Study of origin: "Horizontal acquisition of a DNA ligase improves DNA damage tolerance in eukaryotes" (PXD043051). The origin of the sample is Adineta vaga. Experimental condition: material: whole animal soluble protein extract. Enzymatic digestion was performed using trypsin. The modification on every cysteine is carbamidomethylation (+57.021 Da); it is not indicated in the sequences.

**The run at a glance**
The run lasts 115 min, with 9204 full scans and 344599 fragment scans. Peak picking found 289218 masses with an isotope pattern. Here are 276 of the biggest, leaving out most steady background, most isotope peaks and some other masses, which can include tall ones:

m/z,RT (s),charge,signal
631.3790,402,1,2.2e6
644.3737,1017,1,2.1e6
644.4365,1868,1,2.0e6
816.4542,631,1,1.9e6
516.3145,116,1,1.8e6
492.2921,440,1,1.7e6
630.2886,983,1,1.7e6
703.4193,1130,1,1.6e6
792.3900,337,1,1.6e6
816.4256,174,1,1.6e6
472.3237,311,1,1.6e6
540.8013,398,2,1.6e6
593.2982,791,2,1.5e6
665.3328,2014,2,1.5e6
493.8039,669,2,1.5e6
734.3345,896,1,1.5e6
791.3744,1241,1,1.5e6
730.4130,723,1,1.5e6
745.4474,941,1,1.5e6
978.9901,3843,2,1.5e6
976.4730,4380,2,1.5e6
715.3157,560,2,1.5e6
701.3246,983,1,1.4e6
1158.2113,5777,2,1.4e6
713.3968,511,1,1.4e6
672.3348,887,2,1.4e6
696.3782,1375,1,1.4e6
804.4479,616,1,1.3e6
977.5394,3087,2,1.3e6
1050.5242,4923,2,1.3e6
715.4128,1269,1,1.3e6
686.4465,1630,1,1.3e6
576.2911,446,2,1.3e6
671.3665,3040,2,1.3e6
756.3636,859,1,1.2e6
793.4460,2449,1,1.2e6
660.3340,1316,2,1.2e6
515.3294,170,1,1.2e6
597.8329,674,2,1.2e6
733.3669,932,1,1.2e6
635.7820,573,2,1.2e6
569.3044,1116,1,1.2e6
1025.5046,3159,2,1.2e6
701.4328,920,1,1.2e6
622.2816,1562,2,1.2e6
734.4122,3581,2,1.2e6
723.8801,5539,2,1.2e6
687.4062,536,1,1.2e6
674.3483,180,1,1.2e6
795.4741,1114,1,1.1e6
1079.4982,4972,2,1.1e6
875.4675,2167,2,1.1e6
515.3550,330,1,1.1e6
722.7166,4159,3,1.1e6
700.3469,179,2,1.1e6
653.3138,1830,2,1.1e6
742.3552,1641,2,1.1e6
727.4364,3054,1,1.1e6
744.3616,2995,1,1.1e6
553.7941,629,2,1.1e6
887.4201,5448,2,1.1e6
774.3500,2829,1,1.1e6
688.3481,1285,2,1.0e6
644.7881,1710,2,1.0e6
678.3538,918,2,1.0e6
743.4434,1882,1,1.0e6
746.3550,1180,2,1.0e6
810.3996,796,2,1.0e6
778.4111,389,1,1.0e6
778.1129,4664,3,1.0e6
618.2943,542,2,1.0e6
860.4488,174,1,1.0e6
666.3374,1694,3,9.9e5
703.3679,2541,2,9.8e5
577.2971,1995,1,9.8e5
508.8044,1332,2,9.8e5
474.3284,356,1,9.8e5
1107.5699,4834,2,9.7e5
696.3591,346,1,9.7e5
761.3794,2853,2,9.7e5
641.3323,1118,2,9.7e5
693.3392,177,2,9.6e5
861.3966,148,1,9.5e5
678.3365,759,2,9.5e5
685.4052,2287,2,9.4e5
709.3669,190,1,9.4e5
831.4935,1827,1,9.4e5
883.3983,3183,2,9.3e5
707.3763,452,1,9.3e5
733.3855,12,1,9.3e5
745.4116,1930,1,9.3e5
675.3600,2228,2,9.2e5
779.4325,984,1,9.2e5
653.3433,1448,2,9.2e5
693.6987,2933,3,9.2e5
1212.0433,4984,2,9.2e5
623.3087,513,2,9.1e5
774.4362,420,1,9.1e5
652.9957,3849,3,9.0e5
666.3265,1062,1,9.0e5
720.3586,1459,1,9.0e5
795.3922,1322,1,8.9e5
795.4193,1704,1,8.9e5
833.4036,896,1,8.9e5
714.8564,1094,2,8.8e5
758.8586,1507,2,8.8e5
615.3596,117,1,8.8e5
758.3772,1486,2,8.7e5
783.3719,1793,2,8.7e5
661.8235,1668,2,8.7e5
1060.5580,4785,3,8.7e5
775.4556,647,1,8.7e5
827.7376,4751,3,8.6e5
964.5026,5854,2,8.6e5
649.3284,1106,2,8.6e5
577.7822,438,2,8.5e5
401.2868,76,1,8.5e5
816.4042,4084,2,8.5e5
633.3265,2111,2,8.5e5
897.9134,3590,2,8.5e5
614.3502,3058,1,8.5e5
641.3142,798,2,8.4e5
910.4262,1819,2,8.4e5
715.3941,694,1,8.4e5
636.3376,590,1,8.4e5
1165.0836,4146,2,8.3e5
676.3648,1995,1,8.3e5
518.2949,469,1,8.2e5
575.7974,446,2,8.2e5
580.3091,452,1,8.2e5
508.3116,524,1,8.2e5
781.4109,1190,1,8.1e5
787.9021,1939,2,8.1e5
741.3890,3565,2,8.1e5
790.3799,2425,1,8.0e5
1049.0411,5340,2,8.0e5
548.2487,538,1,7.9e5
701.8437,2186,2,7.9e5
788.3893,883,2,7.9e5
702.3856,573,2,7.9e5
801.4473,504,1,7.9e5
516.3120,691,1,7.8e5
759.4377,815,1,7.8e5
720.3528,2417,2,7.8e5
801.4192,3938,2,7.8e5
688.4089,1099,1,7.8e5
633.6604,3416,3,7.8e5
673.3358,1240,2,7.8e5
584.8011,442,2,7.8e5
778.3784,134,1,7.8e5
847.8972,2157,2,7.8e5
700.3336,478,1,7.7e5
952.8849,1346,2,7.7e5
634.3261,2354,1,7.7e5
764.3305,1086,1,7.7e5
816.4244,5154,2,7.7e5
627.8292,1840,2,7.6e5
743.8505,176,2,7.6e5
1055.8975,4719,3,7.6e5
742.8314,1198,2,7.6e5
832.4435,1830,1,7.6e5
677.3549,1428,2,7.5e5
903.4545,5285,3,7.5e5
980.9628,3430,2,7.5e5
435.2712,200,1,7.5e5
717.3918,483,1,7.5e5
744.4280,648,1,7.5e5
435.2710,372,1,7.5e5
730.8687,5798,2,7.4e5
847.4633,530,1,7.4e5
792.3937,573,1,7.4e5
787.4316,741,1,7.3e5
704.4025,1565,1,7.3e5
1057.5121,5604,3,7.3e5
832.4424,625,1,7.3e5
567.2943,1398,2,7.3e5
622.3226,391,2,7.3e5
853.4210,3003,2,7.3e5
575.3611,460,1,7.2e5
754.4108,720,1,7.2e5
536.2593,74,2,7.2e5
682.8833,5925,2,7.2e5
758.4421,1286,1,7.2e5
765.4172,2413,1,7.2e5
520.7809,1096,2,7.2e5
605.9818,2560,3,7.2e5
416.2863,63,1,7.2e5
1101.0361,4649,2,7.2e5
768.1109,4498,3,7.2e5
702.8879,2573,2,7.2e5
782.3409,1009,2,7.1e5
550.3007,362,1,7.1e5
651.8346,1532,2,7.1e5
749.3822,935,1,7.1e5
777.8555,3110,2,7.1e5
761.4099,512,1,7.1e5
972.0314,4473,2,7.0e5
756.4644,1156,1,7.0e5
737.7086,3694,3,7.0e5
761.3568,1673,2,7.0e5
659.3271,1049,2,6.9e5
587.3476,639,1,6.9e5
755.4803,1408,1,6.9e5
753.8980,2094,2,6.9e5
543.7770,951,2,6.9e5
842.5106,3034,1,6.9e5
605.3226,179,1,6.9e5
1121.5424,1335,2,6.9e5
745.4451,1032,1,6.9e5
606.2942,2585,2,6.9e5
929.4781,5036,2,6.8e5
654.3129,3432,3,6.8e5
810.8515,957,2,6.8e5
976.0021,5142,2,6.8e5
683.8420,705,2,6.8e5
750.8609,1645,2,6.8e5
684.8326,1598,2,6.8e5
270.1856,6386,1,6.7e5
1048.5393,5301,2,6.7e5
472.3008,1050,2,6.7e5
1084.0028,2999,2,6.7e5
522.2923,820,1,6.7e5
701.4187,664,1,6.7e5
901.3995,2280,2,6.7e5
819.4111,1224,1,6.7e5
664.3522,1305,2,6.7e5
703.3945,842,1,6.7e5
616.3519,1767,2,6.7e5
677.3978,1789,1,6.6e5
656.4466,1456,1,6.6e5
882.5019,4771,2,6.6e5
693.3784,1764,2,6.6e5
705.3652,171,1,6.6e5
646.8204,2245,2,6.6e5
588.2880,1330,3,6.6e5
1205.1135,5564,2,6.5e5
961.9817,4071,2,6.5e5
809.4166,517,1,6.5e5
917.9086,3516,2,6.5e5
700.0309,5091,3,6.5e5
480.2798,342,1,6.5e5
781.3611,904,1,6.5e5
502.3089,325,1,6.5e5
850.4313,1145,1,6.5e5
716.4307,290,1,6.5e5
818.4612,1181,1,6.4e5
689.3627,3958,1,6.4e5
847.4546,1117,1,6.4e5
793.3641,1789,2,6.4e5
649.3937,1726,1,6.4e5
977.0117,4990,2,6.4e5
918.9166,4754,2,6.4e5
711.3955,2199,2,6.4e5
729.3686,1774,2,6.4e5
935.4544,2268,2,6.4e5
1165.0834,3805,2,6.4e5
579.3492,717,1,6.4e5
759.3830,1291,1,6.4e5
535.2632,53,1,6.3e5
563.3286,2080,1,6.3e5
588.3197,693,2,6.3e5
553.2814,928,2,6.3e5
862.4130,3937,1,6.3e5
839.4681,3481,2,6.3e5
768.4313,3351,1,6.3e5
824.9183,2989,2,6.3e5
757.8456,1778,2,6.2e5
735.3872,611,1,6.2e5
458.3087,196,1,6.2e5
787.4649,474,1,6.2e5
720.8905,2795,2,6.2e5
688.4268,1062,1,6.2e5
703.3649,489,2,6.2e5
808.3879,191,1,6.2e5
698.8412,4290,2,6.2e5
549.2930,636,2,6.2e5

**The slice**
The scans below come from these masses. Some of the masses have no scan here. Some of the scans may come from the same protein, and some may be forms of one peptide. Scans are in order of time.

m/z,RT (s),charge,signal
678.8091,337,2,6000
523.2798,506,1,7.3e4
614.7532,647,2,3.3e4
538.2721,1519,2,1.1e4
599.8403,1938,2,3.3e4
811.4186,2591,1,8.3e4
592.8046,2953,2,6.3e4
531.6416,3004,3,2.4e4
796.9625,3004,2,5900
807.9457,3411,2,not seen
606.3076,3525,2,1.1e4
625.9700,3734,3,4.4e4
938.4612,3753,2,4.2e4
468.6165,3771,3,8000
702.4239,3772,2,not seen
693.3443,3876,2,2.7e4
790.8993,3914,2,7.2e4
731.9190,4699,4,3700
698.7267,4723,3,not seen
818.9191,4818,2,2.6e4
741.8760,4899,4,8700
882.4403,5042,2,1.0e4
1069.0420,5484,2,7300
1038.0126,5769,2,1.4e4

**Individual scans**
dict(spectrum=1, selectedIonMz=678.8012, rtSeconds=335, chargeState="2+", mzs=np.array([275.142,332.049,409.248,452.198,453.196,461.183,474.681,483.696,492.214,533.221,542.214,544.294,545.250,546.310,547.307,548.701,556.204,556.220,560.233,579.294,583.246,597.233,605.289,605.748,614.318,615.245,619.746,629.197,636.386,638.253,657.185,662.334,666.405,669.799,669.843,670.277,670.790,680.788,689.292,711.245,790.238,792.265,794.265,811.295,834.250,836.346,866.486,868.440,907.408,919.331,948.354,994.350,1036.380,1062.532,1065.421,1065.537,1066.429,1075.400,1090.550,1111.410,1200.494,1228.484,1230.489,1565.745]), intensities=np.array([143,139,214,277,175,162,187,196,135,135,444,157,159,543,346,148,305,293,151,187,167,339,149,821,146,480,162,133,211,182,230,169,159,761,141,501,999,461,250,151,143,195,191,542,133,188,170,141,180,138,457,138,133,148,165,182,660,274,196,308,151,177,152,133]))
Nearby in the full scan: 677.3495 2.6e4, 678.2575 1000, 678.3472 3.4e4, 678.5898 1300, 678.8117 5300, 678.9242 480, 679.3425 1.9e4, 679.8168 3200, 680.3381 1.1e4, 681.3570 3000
Peptide: KYCEDDHYVK
Probability correct: 99%
From: U5 small nuclear ribonucleoprotein 200 kDa helicase (EDS130_LOCUS23231, A0A814TKL7, Adineta ricciae)
Assignments:
- 409.248: y3
- 546.310: y4
- 453.196: y7^2
- 1065.421: y8
- 533.221: y8^2
- 1228.484: y9
- 452.198: b3
- 811.295: b6
- 948.354: b7
- 474.681: b7^2
- 1111.410: b8
- 556.204: b8^2
- 605.748: b9^2
- 275.142: b2-NH3
- 794.265: b6-NH3
- 597.233: b9-NH3^2
- 669.799: precursor-H2O^2
- 670.277: precursor-NH3^2

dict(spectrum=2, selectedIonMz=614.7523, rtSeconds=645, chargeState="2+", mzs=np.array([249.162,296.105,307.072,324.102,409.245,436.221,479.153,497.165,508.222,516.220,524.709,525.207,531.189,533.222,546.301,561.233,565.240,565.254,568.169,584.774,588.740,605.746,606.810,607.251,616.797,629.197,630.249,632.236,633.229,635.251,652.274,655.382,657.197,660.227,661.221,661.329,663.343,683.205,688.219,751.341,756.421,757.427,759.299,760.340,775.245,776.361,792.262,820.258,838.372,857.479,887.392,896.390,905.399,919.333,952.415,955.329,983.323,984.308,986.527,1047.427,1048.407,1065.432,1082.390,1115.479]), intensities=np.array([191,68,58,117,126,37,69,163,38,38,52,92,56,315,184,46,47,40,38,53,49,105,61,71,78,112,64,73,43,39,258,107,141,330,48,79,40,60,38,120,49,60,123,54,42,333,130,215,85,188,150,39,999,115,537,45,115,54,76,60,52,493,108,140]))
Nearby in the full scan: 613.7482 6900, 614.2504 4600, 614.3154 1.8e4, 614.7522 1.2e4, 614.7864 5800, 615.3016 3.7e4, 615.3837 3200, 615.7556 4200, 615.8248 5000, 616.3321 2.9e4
Against scan 1, this peptide measures about 128.10 Da lighter. Shared peaks include scan 1's y3, y4, y8 and y8^2. Shifted by that mass: that scan's b3 to 324.102 (b2 here), b6 to 683.205 (b5 here), b7 to 820.258 (b6 here), b8 to 983.323 (b7 here).
Peptide: YCEDDHYVK
Probability correct: 99%
From: U5 small nuclear ribonucleoprotein 200 kDa helicase (EDS130_LOCUS23231, A0A814TKL7, Adineta ricciae)
Assignments:
- 409.245: y3
- 546.301: y4
- 661.329: y5
- 776.361: y6
- 905.399: y7
- 1065.432: y8
- 533.222: y8^2
- 324.102: b2
- 568.169: b4
- 683.205: b5
- 820.258: b6
- 983.323: b7
- 1082.390: b8
- 887.392: y7-H2O
- 1047.427: y8-H2O
- 1048.407: y8-NH3
- 524.709: y8-NH3^2
- 296.105: a2
- 792.262: a6
- 955.329: a7
- 605.746: precursor-H2O^2
- 497.165: EDDH internal

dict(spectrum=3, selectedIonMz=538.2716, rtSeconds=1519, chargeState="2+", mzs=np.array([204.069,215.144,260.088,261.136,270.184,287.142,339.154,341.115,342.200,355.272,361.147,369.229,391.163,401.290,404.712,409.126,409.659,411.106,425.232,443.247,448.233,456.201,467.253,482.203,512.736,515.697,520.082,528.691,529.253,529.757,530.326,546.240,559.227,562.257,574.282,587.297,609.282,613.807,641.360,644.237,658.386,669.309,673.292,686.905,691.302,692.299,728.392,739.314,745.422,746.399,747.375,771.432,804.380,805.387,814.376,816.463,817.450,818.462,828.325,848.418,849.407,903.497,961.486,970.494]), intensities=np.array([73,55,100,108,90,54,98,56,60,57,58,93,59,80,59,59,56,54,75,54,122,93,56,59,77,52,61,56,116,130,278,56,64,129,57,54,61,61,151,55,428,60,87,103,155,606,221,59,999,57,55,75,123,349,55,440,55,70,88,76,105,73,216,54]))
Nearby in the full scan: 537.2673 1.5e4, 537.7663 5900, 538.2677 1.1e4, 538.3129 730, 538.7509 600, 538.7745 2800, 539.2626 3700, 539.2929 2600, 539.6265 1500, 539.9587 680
Peptide: DGSASQEILR
Probability correct: 99%
From: U5 small nuclear ribonucleoprotein 200 kDa helicase (EDS130_LOCUS23231, A0A814TKL7, Adineta ricciae)
Assignments:
- 401.290: y3
- 530.326: y4
- 658.386: y5
- 745.422: y6
- 816.463: y7
- 903.497: y8
- 260.088: b3
- 641.360: y5-NH3
- 728.392: y6-NH3
- 443.247: y8-H2O^2
- 529.757: precursor-NH3^2

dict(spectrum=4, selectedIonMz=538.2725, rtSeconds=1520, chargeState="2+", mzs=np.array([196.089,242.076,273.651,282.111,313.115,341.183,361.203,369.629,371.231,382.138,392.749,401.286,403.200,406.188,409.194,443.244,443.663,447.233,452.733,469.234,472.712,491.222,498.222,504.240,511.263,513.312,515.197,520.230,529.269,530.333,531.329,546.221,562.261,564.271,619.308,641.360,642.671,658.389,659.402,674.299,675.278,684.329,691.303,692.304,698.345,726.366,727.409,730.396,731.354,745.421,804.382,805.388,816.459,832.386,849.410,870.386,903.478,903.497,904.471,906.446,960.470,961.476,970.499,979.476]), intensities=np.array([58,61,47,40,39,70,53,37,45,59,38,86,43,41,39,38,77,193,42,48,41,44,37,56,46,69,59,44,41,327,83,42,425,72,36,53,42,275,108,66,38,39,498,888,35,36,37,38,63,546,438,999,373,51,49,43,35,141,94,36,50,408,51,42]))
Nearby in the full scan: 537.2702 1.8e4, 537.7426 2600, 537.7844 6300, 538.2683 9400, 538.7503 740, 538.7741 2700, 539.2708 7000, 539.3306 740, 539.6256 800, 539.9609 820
The same precursor as scan 3 and at about the same time. Recurring here: scan 3's y3, y4, y5, y6, y7 and y8.
Peptide: DGSASQEILR
Probability correct: 99%
From: U5 small nuclear ribonucleoprotein 200 kDa helicase (EDS130_LOCUS23231, A0A814TKL7, Adineta ricciae)
Assignments:
- 401.286: y3
- 530.333: y4
- 658.389: y5
- 745.421: y6
- 816.459: y7
- 903.497: y8
- 546.221: b6
- 513.312: y4-NH3
- 641.360: y5-NH3
- 727.409: y6-H2O
- 443.244: y8-H2O^2
- 242.076: b3-H2O
- 313.115: b4-H2O
- 529.269: precursor-H2O^2
Probable second peptide in the scan: LGVIEDSANR (2+), giving y4 447.233, y5 562.261, y6 691.303, y7 804.382, y9 960.470

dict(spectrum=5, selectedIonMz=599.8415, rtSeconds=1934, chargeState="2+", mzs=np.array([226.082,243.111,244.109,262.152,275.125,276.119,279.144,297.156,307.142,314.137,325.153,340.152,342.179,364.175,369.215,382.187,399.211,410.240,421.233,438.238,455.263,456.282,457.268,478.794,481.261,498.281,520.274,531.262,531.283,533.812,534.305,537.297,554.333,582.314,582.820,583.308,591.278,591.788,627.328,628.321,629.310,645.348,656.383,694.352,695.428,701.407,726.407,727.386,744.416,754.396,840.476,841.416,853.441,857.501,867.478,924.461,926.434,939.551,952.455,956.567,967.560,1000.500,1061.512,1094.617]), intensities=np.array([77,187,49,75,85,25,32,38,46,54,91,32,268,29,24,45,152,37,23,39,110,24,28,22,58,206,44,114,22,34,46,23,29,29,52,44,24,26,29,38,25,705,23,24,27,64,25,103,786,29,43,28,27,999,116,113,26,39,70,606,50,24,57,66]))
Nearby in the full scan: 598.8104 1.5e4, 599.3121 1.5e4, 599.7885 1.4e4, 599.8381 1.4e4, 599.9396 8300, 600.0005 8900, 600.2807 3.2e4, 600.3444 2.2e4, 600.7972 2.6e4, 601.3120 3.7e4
Peptide: NQVLVFVHSR
Probability correct: 99%
From: U5 small nuclear ribonucleoprotein 200 kDa helicase (EDS130_LOCUS23231, A0A814TKL7, Adineta ricciae)
Assignments:
- 262.152: y2
- 399.211: y3
- 498.281: y4
- 645.348: y5
- 744.416: y6
- 857.501: y7
- 956.567: y8
- 478.794: y8^2
- 243.111: b2
- 342.179: b3
- 455.263: b4
- 554.333: b5
- 701.407: b6
- 382.187: y3-NH3
- 481.261: y4-NH3
- 628.321: y5-NH3
- 726.407: y6-H2O
- 727.386: y6-NH3
- 840.476: y7-NH3
- 939.551: y8-NH3
- 533.812: y9-H2O^2
- 534.305: y9-NH3^2
- 226.082: b2-NH3
- 325.153: b3-NH3
- 438.238: b4-NH3

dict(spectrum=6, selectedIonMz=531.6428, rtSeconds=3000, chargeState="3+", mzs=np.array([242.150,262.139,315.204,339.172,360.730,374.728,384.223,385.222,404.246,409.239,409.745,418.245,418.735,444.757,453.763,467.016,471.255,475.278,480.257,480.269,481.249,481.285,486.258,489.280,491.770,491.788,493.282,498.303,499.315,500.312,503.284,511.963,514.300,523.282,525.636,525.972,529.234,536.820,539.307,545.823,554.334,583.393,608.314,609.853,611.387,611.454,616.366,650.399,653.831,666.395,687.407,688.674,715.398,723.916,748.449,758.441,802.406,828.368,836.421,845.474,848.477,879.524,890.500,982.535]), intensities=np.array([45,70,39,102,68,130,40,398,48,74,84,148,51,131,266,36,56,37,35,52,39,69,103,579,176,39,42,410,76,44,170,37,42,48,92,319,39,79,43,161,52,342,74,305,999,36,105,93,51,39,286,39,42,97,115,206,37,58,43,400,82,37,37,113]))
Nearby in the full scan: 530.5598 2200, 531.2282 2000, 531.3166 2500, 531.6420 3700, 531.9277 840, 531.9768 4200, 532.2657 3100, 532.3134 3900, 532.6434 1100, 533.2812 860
Peptide: RLDLIHSAAIQLDK
Probability correct: 99%
From: U5 small nuclear ribonucleoprotein 200 kDa helicase (EDS130_LOCUS23231, A0A814TKL7, Adineta ricciae)
Assignments:
- 262.139: y2
- 503.284: y4
- 616.366: y5
- 687.407: y6
- 758.441: y7
- 845.474: y8
- 982.535: y9
- 491.770: y9^2
- 385.222: b3
- 498.303: b4
- 611.387: b5
- 748.449: b6
- 374.728: b6^2
- 418.245: b7^2
- 453.763: b8^2
- 489.280: b9^2
- 545.823: b10^2
- 609.853: b11^2
- 666.395: b12^2
- 723.916: b13^2
- 486.258: y4-NH3
- 539.307: y10-H2O^2
- 409.239: b7-H2O^2
- 444.757: b8-H2O^2
- 536.820: b10-H2O^2
- 715.398: b13-NH3^2
- 583.393: a5
- 525.636: precursor-H2O^3
- 525.972: precursor-NH3^3
- 242.150: IQ internal
- 384.223: AAIQ internal

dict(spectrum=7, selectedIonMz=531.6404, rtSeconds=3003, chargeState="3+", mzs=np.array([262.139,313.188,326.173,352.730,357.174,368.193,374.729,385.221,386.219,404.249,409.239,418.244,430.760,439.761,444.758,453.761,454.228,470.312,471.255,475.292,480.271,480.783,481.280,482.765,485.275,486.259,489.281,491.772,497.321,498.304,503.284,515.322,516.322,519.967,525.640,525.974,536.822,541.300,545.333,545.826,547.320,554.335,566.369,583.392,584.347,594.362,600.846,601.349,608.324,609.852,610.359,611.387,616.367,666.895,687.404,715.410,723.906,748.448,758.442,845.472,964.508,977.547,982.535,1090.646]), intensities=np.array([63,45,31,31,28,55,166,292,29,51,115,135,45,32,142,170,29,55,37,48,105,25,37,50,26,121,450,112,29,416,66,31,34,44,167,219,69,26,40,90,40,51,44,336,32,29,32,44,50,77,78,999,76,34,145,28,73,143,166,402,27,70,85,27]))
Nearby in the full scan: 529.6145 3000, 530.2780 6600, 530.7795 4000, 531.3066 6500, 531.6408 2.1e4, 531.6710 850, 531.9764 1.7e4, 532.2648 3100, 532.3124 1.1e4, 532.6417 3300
Same precursor as scan 6 and at about the same time. Shared peaks include that scan's y2, y4, y5, y6, y7, y8, y9 and y9^2.
Peptide: RLDLIHSAAIQLDK
Probability correct: 99%
From: U5 small nuclear ribonucleoprotein 200 kDa helicase (EDS130_LOCUS23231, A0A814TKL7, Adineta ricciae)
Assignments:
- 262.139: y2
- 503.284: y4
- 616.367: y5
- 687.404: y6
- 758.442: y7
- 845.472: y8
- 982.535: y9
- 491.772: y9^2
- 385.221: b3
- 498.304: b4
- 611.387: b5
- 748.448: b6
- 374.729: b6^2
- 418.244: b7^2
- 453.761: b8^2
- 977.547: b9
- 489.281: b9^2
- 1090.646: b10
- 545.826: b10^2
- 609.852: b11^2
- 723.906: b13^2
- 485.275: y4-H2O
- 486.259: y4-NH3
- 482.765: y9-H2O^2
- 368.193: b3-NH3
- 481.280: b4-NH3
- 594.362: b5-NH3
- 409.239: b7-H2O^2
- 444.758: b8-H2O^2
- 480.271: b9-H2O^2
- 536.822: b10-H2O^2
- 600.846: b11-H2O^2
- 470.312: a4
- 583.392: a5
- 525.640: precursor-H2O^3
- 525.974: precursor-NH3^3
- 313.188: AIQ internal
- 601.349: b11-H2O^2 13C
- 610.359: b11^2 13C

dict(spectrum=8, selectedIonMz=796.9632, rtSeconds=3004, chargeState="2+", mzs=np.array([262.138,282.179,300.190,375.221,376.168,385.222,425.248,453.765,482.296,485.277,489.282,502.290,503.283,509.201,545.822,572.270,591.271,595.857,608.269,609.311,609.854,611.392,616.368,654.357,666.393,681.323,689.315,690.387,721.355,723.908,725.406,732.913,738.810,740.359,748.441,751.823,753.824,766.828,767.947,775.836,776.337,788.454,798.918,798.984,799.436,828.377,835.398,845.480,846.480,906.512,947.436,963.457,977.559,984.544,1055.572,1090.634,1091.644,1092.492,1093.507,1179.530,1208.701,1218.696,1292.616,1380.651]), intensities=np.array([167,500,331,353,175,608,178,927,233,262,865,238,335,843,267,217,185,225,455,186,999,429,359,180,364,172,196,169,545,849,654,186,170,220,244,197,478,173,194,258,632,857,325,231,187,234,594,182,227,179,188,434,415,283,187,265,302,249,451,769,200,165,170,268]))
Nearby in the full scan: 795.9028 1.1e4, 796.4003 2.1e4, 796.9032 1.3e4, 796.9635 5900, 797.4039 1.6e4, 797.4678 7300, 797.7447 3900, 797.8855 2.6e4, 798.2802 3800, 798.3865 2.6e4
The same neutral mass as scan 6, at another charge and at about the same time. The peaks in common include scan 6's b10^2, b11^2, b12^2, b13^2, y2, y4, y5 and y8.
Peptide: RLDLIHSAAIQLDK
Probability correct: 99%
From: U5 small nuclear ribonucleoprotein 200 kDa helicase (EDS130_LOCUS23231, A0A814TKL7, Adineta ricciae)
Assignments:
- 262.138: y2
- 375.221: y3
- 503.283: y4
- 616.368: y5
- 845.480: y8
- 1208.701: y11
- 385.222: b3
- 611.392: b5
- 748.441: b6
- 906.512: b8
- 453.765: b8^2
- 977.559: b9
- 489.282: b9^2
- 1090.634: b10
- 545.822: b10^2
- 1218.696: b11
- 609.854: b11^2
- 666.393: b12^2
- 723.908: b13^2
- 485.277: y4-H2O
- 595.857: y11-H2O^2
- 788.454: precursor-NH3^2
- 1091.644: b10 13C

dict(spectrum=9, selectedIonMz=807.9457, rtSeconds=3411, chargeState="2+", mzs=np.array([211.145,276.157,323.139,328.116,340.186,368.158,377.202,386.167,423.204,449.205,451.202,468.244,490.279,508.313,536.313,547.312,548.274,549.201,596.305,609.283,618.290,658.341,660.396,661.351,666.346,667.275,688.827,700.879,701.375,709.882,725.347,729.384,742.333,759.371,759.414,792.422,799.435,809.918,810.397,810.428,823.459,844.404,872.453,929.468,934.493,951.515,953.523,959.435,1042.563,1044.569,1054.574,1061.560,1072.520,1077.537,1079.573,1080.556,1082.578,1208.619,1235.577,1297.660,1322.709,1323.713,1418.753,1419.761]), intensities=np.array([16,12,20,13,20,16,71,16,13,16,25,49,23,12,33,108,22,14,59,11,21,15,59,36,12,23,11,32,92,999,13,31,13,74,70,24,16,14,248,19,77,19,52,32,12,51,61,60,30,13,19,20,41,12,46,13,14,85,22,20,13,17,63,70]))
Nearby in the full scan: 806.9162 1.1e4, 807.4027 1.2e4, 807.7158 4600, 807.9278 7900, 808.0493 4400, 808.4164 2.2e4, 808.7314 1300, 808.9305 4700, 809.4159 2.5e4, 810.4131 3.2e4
Peptide: PVPLEQQYIGITEK
Probability correct: 99%
From: U5 small nuclear ribonucleoprotein 200 kDa helicase (EDS130_LOCUS23231, A0A814TKL7, Adineta ricciae) (or a close relative)
Assignments:
- 276.157: y2
- 377.202: y3
- 490.279: y4
- 547.312: y5
- 660.396: y6
- 823.459: y7
- 951.515: y8
- 1079.573: y9
- 1208.619: y10
- 661.351: y11^2
- 1418.753: y12
- 709.882: y12^2
- 759.414: y13^2
- 536.313: b5
- 792.422: b7
- 934.493: y8-NH3
- 1061.560: y9-H2O
- 596.305: y10-NH3^2
- 700.879: y12-H2O^2
- 701.375: y12-NH3^2
- 1322.709: b12-NH3
- 508.313: a5
- 799.435: precursor-NH3^2
- 211.145: PL internal
- 340.186: PLE internal
- 368.158: EQQ-H2O internal
- 386.167: EQQ internal
- 468.244: PLEQ internal
- 759.371: PLEQQY internal
- 1323.713: b12-NH3 13C
- 1419.761: y12 13C

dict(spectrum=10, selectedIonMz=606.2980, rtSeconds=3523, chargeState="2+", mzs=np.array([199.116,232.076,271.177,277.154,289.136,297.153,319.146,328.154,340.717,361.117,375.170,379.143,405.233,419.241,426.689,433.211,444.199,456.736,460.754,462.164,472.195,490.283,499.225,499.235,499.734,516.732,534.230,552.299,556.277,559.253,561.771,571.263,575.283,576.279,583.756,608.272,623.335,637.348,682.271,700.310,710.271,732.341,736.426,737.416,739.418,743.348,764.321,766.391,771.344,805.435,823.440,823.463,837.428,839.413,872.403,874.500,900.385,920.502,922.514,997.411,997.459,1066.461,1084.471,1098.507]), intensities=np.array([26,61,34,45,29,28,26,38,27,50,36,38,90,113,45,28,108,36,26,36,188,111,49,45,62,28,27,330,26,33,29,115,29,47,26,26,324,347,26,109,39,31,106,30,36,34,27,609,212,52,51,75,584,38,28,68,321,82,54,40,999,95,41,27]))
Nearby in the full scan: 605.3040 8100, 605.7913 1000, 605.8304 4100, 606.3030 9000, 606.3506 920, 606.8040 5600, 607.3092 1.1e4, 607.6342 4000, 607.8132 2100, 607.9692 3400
Peptide: TICAEFAMLR
Probability correct: 99%
From: U5 small nuclear ribonucleoprotein 200 kDa helicase (EDS130_LOCUS23231, A0A814TKL7, Adineta ricciae)
Assignments:
- 419.241: y3
- 490.283: y4
- 637.348: y5
- 766.391: y6
- 837.428: y7
- 997.459: y8
- 499.235: y8^2
- 375.170: b3
- 271.177: y2-NH3
- 232.076: CA internal
- 361.117: CAE internal

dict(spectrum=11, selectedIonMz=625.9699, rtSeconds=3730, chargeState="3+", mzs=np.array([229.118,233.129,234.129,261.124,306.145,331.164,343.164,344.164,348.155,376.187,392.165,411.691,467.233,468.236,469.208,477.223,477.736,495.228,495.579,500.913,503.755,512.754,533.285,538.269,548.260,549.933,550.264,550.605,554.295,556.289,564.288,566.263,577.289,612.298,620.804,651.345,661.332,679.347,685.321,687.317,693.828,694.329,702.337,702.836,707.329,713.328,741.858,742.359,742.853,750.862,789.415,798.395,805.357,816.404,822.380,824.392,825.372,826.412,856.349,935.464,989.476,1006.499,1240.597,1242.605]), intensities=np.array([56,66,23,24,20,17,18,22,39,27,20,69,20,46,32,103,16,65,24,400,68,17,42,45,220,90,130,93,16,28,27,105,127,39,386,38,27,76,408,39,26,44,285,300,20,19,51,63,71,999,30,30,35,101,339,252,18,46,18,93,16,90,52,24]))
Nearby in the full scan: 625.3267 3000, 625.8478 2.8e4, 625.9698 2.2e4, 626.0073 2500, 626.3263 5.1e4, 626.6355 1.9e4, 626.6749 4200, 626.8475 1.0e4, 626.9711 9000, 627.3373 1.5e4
Peptide: DLFPYSFAIHHAGMNR
Probability correct: 99%
From: U5 small nuclear ribonucleoprotein 200 kDa helicase (EDS130_LOCUS23231, A0A814TKL7, Adineta ricciae)
Assignments:
- 477.223: y4
- 548.260: y5
- 685.321: y6
- 343.164: y6^2
- 822.380: y7
- 411.691: y7^2
- 935.464: y8
- 468.236: y8^2
- 1006.499: y9
- 503.755: y9^2
- 577.289: y10^2
- 1240.597: y11
- 620.804: y11^2
- 702.337: y12^2
- 750.862: y13^2
- 500.913: y13^3
- 824.392: y14^2
- 549.933: y14^3
- 229.118: b2
- 376.187: b3
- 805.357: y7-NH3
- 989.476: y9-NH3
- 693.828: y12-NH3^2
- 741.858: y13-H2O^2
- 233.129: PY-CO internal
- 261.124: PY internal
- 306.145: SFA internal
- 348.155: PYS internal
- 469.208: YSFA internal
- 495.228: FPYS internal
- 566.263: PYSFA internal
- 679.347: PYSFAI internal
- 550.264: y14^3 13C
- 694.329: y12-NH3^2 13C
- 702.836: y12^2 13C
- 742.359: y13-H2O^2 13C

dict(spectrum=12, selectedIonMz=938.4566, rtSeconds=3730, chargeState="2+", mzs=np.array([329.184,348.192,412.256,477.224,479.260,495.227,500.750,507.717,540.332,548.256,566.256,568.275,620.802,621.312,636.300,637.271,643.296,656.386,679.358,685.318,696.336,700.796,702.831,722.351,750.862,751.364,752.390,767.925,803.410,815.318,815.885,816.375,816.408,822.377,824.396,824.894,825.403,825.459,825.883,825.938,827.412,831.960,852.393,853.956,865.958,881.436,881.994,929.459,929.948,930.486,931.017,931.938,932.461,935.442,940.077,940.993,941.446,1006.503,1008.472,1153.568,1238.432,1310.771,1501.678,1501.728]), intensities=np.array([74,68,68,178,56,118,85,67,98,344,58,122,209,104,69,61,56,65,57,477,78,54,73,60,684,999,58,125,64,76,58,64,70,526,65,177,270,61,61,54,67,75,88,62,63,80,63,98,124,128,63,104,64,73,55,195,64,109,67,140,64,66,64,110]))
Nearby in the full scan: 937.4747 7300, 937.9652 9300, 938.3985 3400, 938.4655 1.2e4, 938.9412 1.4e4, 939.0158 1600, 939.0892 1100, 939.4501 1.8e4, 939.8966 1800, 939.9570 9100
Same neutral mass as scan 11, at another charge and at about the same time. Shared peaks include scan 11's y4, y5, y6, y7, y9, y11^2, y13^2 and y14^2.
Peptide: DLFPYSFAIHHAGMNR
Probability correct: 99%
From: U5 small nuclear ribonucleoprotein 200 kDa helicase (EDS130_LOCUS23231, A0A814TKL7, Adineta ricciae)
Assignments:
- 477.224: y4
- 548.256: y5
- 685.318: y6
- 822.377: y7
- 1006.503: y9
- 1153.568: y10
- 620.802: y11^2
- 750.862: y13^2
- 824.396: y14^2
- 636.300: b5
- 941.446: b8
- 815.885: y14-NH3^2
- 852.393: b7-H2O
- 348.192: a3
- 929.459: precursor-H2O^2
- 929.948: precursor-NH3^2
- 495.227: FPYS internal
- 751.364: y13^2 13C

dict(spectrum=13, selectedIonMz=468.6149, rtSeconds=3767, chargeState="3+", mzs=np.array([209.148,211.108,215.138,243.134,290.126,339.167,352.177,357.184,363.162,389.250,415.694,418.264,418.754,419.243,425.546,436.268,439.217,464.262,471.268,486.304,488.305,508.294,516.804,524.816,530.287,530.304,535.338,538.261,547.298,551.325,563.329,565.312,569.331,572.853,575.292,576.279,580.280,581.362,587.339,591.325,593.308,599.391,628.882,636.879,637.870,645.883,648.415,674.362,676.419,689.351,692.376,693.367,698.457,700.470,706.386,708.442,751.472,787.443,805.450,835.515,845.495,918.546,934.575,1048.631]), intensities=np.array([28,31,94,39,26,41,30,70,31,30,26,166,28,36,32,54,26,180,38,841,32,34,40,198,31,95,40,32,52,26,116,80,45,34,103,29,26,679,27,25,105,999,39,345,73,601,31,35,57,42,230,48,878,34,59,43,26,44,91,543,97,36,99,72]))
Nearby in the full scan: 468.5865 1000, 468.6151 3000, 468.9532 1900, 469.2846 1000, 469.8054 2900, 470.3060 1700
Peptide: LELNVHVLPITR
Probability correct: 99%
From: U5 small nuclear ribonucleoprotein 200 kDa helicase (EDS130_LOCUS23231, A0A814TKL7, Adineta ricciae)
Assignments:
- 389.250: y3
- 486.304: y4
- 599.391: y5
- 698.457: y6
- 835.515: y7
- 418.264: y7^2
- 934.575: y8
- 1048.631: y9
- 524.816: y9^2
- 581.362: y10^2
- 645.883: y11^2
- 243.134: b2
- 569.331: b5
- 706.386: b6
- 805.450: b7
- 918.546: b8
- 508.294: b9^2
- 572.853: y10-NH3^2
- 636.879: y11-H2O^2
- 551.325: b5-H2O
- 689.351: b6-NH3
- 787.443: b7-H2O
- 215.138: a2
- 464.262: LNVH internal

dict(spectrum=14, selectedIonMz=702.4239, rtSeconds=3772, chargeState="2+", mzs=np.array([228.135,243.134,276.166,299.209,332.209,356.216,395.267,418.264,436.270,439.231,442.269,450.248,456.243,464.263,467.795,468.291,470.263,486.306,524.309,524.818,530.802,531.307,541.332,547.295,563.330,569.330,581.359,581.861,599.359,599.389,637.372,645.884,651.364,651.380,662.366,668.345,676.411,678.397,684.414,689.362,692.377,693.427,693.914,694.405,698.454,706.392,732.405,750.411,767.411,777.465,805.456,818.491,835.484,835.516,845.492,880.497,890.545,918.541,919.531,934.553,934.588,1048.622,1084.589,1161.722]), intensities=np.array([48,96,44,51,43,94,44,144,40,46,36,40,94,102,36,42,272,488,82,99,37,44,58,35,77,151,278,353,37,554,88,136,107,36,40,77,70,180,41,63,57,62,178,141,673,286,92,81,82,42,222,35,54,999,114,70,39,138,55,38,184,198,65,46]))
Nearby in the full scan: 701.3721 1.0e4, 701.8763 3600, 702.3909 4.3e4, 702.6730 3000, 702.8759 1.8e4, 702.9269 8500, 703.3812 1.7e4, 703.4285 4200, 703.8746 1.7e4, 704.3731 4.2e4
Same neutral mass as scan 13, at another charge and at about the same time. Recurring here: scan 13's y6, y7, y7^2, y8, y9, y9^2, y10^2 and y11^2.
Peptide: LELNVHVLPITR
Probability correct: 99%
From: U5 small nuclear ribonucleoprotein 200 kDa helicase (EDS130_LOCUS23231, A0A814TKL7, Adineta ricciae)
Assignments:
- 276.166: y2
- 486.306: y4
- 599.389: y5
- 698.454: y6
- 835.516: y7
- 418.264: y7^2
- 934.588: y8
- 467.795: y8^2
- 1048.622: y9
- 524.818: y9^2
- 1161.722: y10
- 581.359: y10^2
- 645.884: y11^2
- 243.134: b2
- 356.216: b3
- 470.263: b4
- 569.330: b5
- 706.392: b6
- 805.456: b7
- 918.541: b8
- 468.291: y4-H2O
- 818.491: y7-NH3
- 637.372: y11-NH3^2
- 689.362: b6-NH3
- 442.269: a4
- 541.332: a5
- 678.397: a6
- 777.465: a7
- 890.545: a8
- 693.427: precursor-H2O^2
- 693.914: precursor-NH3^2
- 228.135: LN internal
- 450.248: NVHV internal
- 456.243: ELNV internal
- 464.263: LNVH internal
- 581.861: y10^2 13C

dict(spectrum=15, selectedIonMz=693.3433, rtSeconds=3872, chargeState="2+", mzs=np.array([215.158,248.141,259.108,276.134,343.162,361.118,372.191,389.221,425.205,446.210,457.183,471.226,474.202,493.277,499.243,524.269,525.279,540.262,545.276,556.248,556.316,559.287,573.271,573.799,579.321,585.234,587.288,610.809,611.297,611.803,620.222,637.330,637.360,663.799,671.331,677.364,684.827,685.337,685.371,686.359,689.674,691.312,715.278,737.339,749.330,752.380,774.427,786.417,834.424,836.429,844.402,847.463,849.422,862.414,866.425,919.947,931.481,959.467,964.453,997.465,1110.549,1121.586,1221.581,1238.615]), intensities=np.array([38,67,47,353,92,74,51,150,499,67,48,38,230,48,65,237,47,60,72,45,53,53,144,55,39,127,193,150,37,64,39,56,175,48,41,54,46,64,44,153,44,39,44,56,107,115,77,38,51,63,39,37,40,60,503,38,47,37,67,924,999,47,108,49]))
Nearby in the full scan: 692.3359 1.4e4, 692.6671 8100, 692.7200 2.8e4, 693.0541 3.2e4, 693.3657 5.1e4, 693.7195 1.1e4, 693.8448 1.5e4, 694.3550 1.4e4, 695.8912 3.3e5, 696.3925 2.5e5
Peptide: FQIMNDLVYDK
Probability correct: 99%
From: U5 small nuclear ribonucleoprotein 200 kDa helicase (EDS130_LOCUS23231, A0A814TKL7, Adineta ricciae)
Assignments:
- 425.205: y3
- 524.269: y4
- 637.360: y5
- 752.380: y6
- 866.425: y7
- 997.465: y8
- 499.243: y8^2
- 1110.549: y9
- 1238.615: y10
- 276.134: b2
- 389.221: b3
- 749.330: b6
- 862.414: b7
- 610.809: y10-H2O^2
- 611.297: y10-NH3^2
- 259.108: b2-NH3
- 372.191: b3-NH3
- 844.402: b7-H2O
- 1221.581: b10-H2O
- 248.141: a2
- 834.424: a7
- 684.827: precursor-NH3^2
- 343.162: NDL internal
- 361.118: MND internal
- 474.202: IMND internal

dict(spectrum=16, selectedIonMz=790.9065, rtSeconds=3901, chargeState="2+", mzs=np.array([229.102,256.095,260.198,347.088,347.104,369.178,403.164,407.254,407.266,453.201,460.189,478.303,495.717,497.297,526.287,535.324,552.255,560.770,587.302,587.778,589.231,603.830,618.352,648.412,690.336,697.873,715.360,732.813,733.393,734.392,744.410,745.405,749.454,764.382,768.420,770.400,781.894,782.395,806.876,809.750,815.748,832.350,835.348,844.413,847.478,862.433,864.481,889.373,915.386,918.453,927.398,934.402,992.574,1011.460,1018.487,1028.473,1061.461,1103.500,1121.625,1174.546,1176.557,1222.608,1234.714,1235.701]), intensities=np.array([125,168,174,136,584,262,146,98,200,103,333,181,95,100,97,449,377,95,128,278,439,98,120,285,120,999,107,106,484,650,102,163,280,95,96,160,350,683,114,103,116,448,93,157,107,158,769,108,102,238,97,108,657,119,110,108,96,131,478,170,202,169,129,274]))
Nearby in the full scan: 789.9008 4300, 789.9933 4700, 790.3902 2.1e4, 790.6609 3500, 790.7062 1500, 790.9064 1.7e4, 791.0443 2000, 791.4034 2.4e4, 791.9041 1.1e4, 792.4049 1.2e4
Peptide: DACLEKDTIGAFLK
Probability correct: 99%
From: U5 small nuclear ribonucleoprotein 200 kDa helicase (EDS130_LOCUS23231, A0A814TKL7, Adineta ricciae)
Assignments:
- 260.198: y2
- 407.266: y3
- 478.303: y4
- 535.324: y5
- 648.412: y6
- 749.454: y7
- 864.481: y8
- 992.574: y9
- 1121.625: y10
- 1234.714: y11
- 697.873: y12^2
- 733.393: y13^2
- 347.104: b3
- 460.189: b4
- 589.231: b5
- 832.350: b7
- 1103.500: b10
- 552.255: b10^2
- 1174.546: b11
- 587.778: b11^2
- 915.386: b8-H2O
- 1028.473: b9-H2O
- 781.894: precursor-H2O^2
- 782.395: precursor-NH3^2
- 403.164: CLE internal

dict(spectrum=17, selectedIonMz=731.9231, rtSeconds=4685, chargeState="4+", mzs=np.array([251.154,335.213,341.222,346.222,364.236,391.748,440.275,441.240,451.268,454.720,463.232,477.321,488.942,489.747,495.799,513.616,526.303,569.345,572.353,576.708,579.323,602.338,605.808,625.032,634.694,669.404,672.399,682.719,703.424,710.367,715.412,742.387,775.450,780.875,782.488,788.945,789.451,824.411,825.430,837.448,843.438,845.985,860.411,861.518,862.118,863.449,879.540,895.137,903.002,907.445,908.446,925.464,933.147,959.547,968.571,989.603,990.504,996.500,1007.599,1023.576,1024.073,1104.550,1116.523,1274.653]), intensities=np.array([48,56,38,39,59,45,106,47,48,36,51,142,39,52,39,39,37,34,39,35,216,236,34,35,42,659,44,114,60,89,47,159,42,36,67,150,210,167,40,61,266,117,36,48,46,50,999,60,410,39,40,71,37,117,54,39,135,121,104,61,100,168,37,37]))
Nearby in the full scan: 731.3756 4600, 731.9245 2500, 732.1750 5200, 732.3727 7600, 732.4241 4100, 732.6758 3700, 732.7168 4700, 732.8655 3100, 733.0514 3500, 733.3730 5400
Peptide: HLILPEKHPAPTELLDLQPLPVNALR
Probability correct: 90%
From: U5 small nuclear ribonucleoprotein 200 kDa helicase (EDS130_LOCUS23231, A0A814TKL7, Adineta ricciae)
Assignments:
- 572.353: y5
- 669.404: y6
- 782.488: y7
- 391.748: y7^2
- 879.540: y8
- 440.275: y8^2
- 1007.599: y9
- 251.154: b2
- 364.236: b3
- 477.321: b4
- 703.424: b6
- 968.571: b8
- 788.945: b14^2
- 526.303: b14^3
- 903.002: b16^2
- 602.338: b16^3
- 959.547: b17^2
- 1023.576: b18^2
- 682.719: b18^3
- 495.799: y9-NH3^2
- 346.222: b3-H2O
- 789.451: b14^2 13C
- 1024.073: b18^2 13C

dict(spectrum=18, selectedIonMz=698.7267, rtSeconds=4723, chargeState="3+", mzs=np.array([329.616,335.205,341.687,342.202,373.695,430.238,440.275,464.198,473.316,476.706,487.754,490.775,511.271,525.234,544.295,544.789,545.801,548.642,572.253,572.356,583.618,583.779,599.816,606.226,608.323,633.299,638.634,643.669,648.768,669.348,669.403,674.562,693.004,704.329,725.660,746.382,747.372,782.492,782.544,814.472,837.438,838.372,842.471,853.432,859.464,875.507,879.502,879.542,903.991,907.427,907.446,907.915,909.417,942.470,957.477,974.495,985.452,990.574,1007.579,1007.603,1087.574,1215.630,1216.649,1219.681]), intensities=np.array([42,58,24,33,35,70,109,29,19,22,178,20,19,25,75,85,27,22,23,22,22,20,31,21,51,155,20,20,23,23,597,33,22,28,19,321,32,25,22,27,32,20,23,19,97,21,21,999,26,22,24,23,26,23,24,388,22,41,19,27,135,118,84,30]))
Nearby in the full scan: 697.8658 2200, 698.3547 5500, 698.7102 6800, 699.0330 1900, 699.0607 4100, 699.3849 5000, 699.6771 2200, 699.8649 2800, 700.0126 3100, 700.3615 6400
Compared with scan 17, the neutral mass is about 830.51 Da lighter. Recurring here: that scan's y5, y6, y7, y8, y8^2 and y9. Moved by the same mass, divided by the ion's charge: scan 17's b14^2 to 373.695 (b7^2 here), b16^2 to 487.754 (b9^2 here), b17^2 to 544.295 (b10^2 here), b18^2 to 608.323 (b11^2 here).
Peptide: HPAPTELLDLQPLPVNALR
Probability correct: 99%
From: U5 small nuclear ribonucleoprotein 200 kDa helicase (EDS130_LOCUS23231, A0A814TKL7, Adineta ricciae)
Assignments:
- 572.356: y5
- 669.403: y6
- 335.205: y6^2
- 782.492: y7
- 879.542: y8
- 440.275: y8^2
- 1007.603: y9
- 633.299: b6
- 746.382: b7
- 373.695: b7^2
- 859.464: b8
- 430.238: b8^2
- 974.495: b9
- 487.754: b9^2
- 1087.574: b10
- 544.295: b10^2
- 1215.630: b11
- 608.323: b11^2
- 903.991: b17^2
- 990.574: y9-NH3
- 599.816: b11-NH3^2
- 342.202: LLD internal
- 669.348: PTELLD internal

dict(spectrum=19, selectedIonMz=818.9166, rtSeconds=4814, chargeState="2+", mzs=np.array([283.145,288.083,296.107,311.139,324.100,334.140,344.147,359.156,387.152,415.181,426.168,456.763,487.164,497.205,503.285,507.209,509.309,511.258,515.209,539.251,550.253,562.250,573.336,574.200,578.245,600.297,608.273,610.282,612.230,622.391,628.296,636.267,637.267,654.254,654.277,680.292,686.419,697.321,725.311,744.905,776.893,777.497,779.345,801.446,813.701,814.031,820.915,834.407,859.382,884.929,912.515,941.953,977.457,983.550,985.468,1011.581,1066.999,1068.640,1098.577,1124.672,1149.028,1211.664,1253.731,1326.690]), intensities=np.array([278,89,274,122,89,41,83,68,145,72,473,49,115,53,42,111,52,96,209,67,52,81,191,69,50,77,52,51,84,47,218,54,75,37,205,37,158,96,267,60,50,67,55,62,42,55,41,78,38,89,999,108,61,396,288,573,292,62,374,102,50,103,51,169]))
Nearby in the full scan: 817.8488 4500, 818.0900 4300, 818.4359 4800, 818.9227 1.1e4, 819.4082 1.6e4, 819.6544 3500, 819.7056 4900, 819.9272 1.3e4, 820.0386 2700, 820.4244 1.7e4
Peptide: FYDLDAPEIGELVR
Probability correct: 99%
From: U5 small nuclear ribonucleoprotein 200 kDa helicase (EDS130_LOCUS23231, A0A814TKL7, Adineta ricciae)
Assignments:
- 573.336: y5
- 686.419: y6
- 912.515: y8
- 456.763: y8^2
- 983.550: y9
- 1098.577: y10
- 1211.664: y11
- 1326.690: y12
- 311.139: b2
- 426.168: b3
- 539.251: b4
- 654.277: b5
- 725.311: b6
- 636.267: b5-H2O
- 283.145: a2
- 511.258: a4
- 697.321: a6
- 344.147: DLD internal
- 415.181: DLDA internal
- 507.209: YDLD internal

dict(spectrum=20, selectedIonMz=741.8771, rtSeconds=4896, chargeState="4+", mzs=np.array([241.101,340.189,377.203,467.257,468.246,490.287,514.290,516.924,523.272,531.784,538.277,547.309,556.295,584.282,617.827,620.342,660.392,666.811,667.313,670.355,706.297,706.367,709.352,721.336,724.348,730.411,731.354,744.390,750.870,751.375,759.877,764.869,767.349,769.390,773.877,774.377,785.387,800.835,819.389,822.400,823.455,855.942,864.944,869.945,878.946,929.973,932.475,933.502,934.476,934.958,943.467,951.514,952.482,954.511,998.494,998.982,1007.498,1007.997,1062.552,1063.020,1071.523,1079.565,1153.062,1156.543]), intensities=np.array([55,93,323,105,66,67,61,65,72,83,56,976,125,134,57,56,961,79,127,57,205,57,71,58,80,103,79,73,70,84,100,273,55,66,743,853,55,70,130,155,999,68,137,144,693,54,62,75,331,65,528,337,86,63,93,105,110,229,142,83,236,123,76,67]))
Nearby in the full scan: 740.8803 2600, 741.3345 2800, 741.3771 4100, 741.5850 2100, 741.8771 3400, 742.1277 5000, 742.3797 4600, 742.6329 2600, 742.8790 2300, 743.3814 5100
Peptide: EGLFHFDNSFRPVPLQ(deam)QQYIGITEK
Probability correct: 98%
From: U5 small nuclear ribonucleoprotein 200 kDa helicase (EDS130_LOCUS23231, A0A814TKL7, Adineta ricciae)
Assignments:
- 377.203: y3
- 490.287: y4
- 547.309: y5
- 660.392: y6
- 823.455: y7
- 951.514: y8
- 1079.565: y9
- 584.282: b5
- 731.354: b6
- 724.348: b12^2
- 773.877: b13^2
- 822.400: b14^2
- 878.946: b15^2
- 943.467: b16^2
- 1007.498: b17^2
- 1071.523: b18^2
- 1153.062: b19^2
- 933.502: y8-H2O
- 467.257: y8-H2O^2
- 1062.552: y9-NH3
- 666.811: b11-H2O^2
- 764.869: b13-H2O^2
- 869.945: b15-H2O^2
- 934.958: b16-NH3^2
- 998.494: b17-H2O^2
- 998.982: b17-NH3^2
- 1063.020: b18-NH3^2
- 340.189: PLQ(deam) internal
- 468.246: PLQ(deam)Q internal
- 667.313: b11-H2O^2 13C
- 774.377: b13^2 13C
- 1007.997: b17^2 13C

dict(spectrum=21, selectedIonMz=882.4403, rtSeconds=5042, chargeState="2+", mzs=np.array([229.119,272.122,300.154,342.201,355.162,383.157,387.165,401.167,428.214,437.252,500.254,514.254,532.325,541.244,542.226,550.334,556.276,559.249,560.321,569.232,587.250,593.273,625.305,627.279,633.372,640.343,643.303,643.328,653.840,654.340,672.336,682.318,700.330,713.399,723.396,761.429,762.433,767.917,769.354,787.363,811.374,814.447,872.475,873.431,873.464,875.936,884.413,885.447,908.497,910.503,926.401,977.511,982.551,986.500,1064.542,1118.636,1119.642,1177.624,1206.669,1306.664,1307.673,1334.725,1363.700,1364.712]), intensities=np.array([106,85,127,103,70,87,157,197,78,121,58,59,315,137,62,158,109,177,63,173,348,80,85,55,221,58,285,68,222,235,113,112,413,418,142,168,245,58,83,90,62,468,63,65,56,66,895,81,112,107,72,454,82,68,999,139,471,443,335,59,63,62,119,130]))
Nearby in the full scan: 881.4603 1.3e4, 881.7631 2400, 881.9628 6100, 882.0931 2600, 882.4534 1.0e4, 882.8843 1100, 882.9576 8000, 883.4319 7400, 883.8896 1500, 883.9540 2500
Peptide: EAAEWLSYTYLYVR
Probability correct: 99%
From: U5 small nuclear ribonucleoprotein 200 kDa helicase (EDS130_LOCUS23231, A0A814TKL7, Adineta ricciae)
Assignments:
- 437.252: y3
- 550.334: y4
- 713.399: y5
- 814.447: y6
- 977.511: y7
- 1064.542: y8
- 1177.624: y9
- 1363.700: y10
- 272.122: b3
- 401.167: b4
- 587.250: b5
- 700.330: b6
- 787.363: b7
- 532.325: y4-H2O
- 383.157: b4-H2O
- 569.232: b5-H2O
- 682.318: b6-H2O
- 769.354: b7-H2O
- 559.249: a5
- 672.336: a6
- 873.431: precursor-H2O^2
- 387.165: AEW internal
- 500.254: AEWL internal
- 1364.712: y10 13C

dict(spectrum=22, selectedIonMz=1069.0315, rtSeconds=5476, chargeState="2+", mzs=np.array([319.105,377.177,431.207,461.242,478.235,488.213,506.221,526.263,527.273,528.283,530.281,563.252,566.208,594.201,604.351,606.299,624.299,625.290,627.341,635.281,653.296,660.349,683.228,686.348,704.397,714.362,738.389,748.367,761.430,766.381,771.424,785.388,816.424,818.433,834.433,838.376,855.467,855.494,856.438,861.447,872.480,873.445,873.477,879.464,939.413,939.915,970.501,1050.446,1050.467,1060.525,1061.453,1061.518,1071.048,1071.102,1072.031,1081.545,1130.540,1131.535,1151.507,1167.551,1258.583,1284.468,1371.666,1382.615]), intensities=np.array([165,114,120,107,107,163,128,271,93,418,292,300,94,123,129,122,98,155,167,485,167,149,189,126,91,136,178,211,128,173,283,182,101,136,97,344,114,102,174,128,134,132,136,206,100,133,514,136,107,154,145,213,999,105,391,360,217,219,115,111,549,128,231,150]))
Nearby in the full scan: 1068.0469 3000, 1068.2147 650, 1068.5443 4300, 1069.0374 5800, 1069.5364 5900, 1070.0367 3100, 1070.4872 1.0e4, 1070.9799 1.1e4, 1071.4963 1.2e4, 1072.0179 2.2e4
Peptide: STLEVQLTITPDFQWDDK as its M+1 isotope
Probability correct: 65%
Also possible: other (35%)
From: U5 small nuclear ribonucleoprotein 200 kDa helicase (EDS130_LOCUS23231, A0A814TKL7, Adineta ricciae), if the peptide is right
Assignments:
- 563.252: y4
- 838.376: y6
- 1050.446: y8
- 1151.507: y9
- 431.207: b4
- 530.281: b5
- 771.424: b7
- 872.480: b8
- 873.477: b8 13C

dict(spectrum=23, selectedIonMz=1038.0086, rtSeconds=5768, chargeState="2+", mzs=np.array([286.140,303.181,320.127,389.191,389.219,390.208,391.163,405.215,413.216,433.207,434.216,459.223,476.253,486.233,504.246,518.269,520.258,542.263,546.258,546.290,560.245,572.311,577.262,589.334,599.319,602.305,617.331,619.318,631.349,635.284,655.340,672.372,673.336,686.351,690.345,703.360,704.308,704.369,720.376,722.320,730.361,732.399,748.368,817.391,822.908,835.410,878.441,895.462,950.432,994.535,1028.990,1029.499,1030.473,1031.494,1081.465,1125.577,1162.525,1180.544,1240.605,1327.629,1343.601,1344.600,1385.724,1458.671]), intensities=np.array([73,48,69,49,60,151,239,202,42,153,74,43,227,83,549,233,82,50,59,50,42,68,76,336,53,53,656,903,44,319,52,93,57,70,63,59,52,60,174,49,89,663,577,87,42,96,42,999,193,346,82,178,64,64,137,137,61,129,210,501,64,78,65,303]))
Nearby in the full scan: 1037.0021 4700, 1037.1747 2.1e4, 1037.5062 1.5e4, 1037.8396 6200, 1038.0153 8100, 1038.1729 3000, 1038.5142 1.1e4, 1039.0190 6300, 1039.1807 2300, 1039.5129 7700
Peptide: LDGFALM(ox)ADMVYITQSAGR
Probability correct: 98%
From: U5 small nuclear ribonucleoprotein 200 kDa helicase (EDS130_LOCUS23231, A0A814TKL7, Adineta ricciae)
Assignments:
- 303.181: y3
- 390.208: y4
- 518.269: y5
- 619.318: y6
- 732.399: y7
- 895.462: y8
- 994.535: y9
- 1125.577: y10
- 1240.605: y11
- 1458.671: y13
- 286.140: b3
- 433.207: b4
- 504.246: b5
- 617.331: b6
- 835.410: b8
- 950.432: b9
- 1081.465: b10
- 1180.544: b11
- 1343.601: b12
- 878.441: y8-NH3
- 486.233: b5-H2O
- 599.319: b6-H2O
- 817.391: b8-H2O
- 1162.525: b11-H2O
- 405.215: a4
- 476.253: a5
- 589.334: a6
- 1028.990: precursor-H2O^2
- 1029.499: precursor-NH3^2
- 320.127: DGF internal
- 389.219: GFAL internal
- 391.163: DGFA internal
- 1344.600: b12 13C

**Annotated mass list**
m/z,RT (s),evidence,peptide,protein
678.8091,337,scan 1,KYCEDDHYVK,U5 small nuclear ribonucleoprotein 200 kDa helicase (A0A814TKL7)
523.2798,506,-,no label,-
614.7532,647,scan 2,YCEDDHYVK,U5 small nuclear ribonucleoprotein 200 kDa helicase (A0A814TKL7)
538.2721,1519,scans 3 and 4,DGSASQEILR,U5 small nuclear ribonucleoprotein 200 kDa helicase (A0A814TKL7)
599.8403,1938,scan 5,NQVLVFVHSR,U5 small nuclear ribonucleoprotein 200 kDa helicase (A0A814TKL7)
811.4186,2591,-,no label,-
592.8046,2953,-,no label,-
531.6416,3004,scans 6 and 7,RLDLIHSAAIQLDK,U5 small nuclear ribonucleoprotein 200 kDa helicase (A0A814TKL7)
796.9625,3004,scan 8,RLDLIHSAAIQLDK,U5 small nuclear ribonucleoprotein 200 kDa helicase (A0A814TKL7)
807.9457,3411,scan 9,PVPLEQQYIGITEK,U5 small nuclear ribonucleoprotein 200 kDa helicase (A0A814TKL7) (or a close relative)
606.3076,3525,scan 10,TICAEFAMLR,U5 small nuclear ribonucleoprotein 200 kDa helicase (A0A814TKL7)
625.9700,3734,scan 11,DLFPYSFAIHHAGMNR,U5 small nuclear ribonucleoprotein 200 kDa helicase (A0A814TKL7)
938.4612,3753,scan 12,DLFPYSFAIHHAGMNR,U5 small nuclear ribonucleoprotein 200 kDa helicase (A0A814TKL7)
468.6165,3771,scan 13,LELNVHVLPITR,U5 small nuclear ribonucleoprotein 200 kDa helicase (A0A814TKL7)
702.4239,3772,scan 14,LELNVHVLPITR,U5 small nuclear ribonucleoprotein 200 kDa helicase (A0A814TKL7)
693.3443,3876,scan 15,FQIMNDLVYDK,U5 small nuclear ribonucleoprotein 200 kDa helicase (A0A814TKL7)
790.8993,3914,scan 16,DACLEKDTIGAFLK,U5 small nuclear ribonucleoprotein 200 kDa helicase (A0A814TKL7)
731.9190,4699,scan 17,HLILPEKHPAPTELLDLQPLPVNALR,U5 small nuclear ribonucleoprotein 200 kDa helicase (A0A814TKL7)
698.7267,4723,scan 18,HPAPTELLDLQPLPVNALR,U5 small nuclear ribonucleoprotein 200 kDa helicase (A0A814TKL7)
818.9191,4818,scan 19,FYDLDAPEIGELVR,U5 small nuclear ribonucleoprotein 200 kDa helicase (A0A814TKL7)
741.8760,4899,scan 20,EGLFHFDNSFRPVPLQ(deam)QQYIGITEK,U5 small nuclear ribonucleoprotein 200 kDa helicase (A0A814TKL7)
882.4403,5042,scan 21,EAAEWLSYTYLYVR,U5 small nuclear ribonucleoprotein 200 kDa helicase (A0A814TKL7)
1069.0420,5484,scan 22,STLEVQLTITPDFQWDDK as its M+1 isotope (uncertain),"U5 small nuclear ribonucleoprotein 200 kDa helicase (A0A814TKL7), if the peptide is right"
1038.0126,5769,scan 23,LDGFALM(ox)ADMVYITQSAGR,U5 small nuclear ribonucleoprotein 200 kDa helicase (A0A814TKL7)

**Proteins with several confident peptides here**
- Scans 1, 2, 3, 4, 5, 6, 7, 8, 9, 10, 11, 12, 13, 14, 15, 16, 17, 18, 19, 20, 21 and 23: 17 peptides of U5 small nuclear ribonucleoprotein 200 kDa helicase (EDS130_LOCUS23231, A0A814TKL7, Adineta ricciae). These scans cover residues 673-697, 703-713, 721-730, 742-765, 778-793, 917-930, 955-968, 1074-1092, 1155-1168, 1186-1197, 1246-1255, 1290-1315 and 1357-1366 of its 2141 residues. 1 of the peptides could also come from a close relative. Scan 22 may belong here too.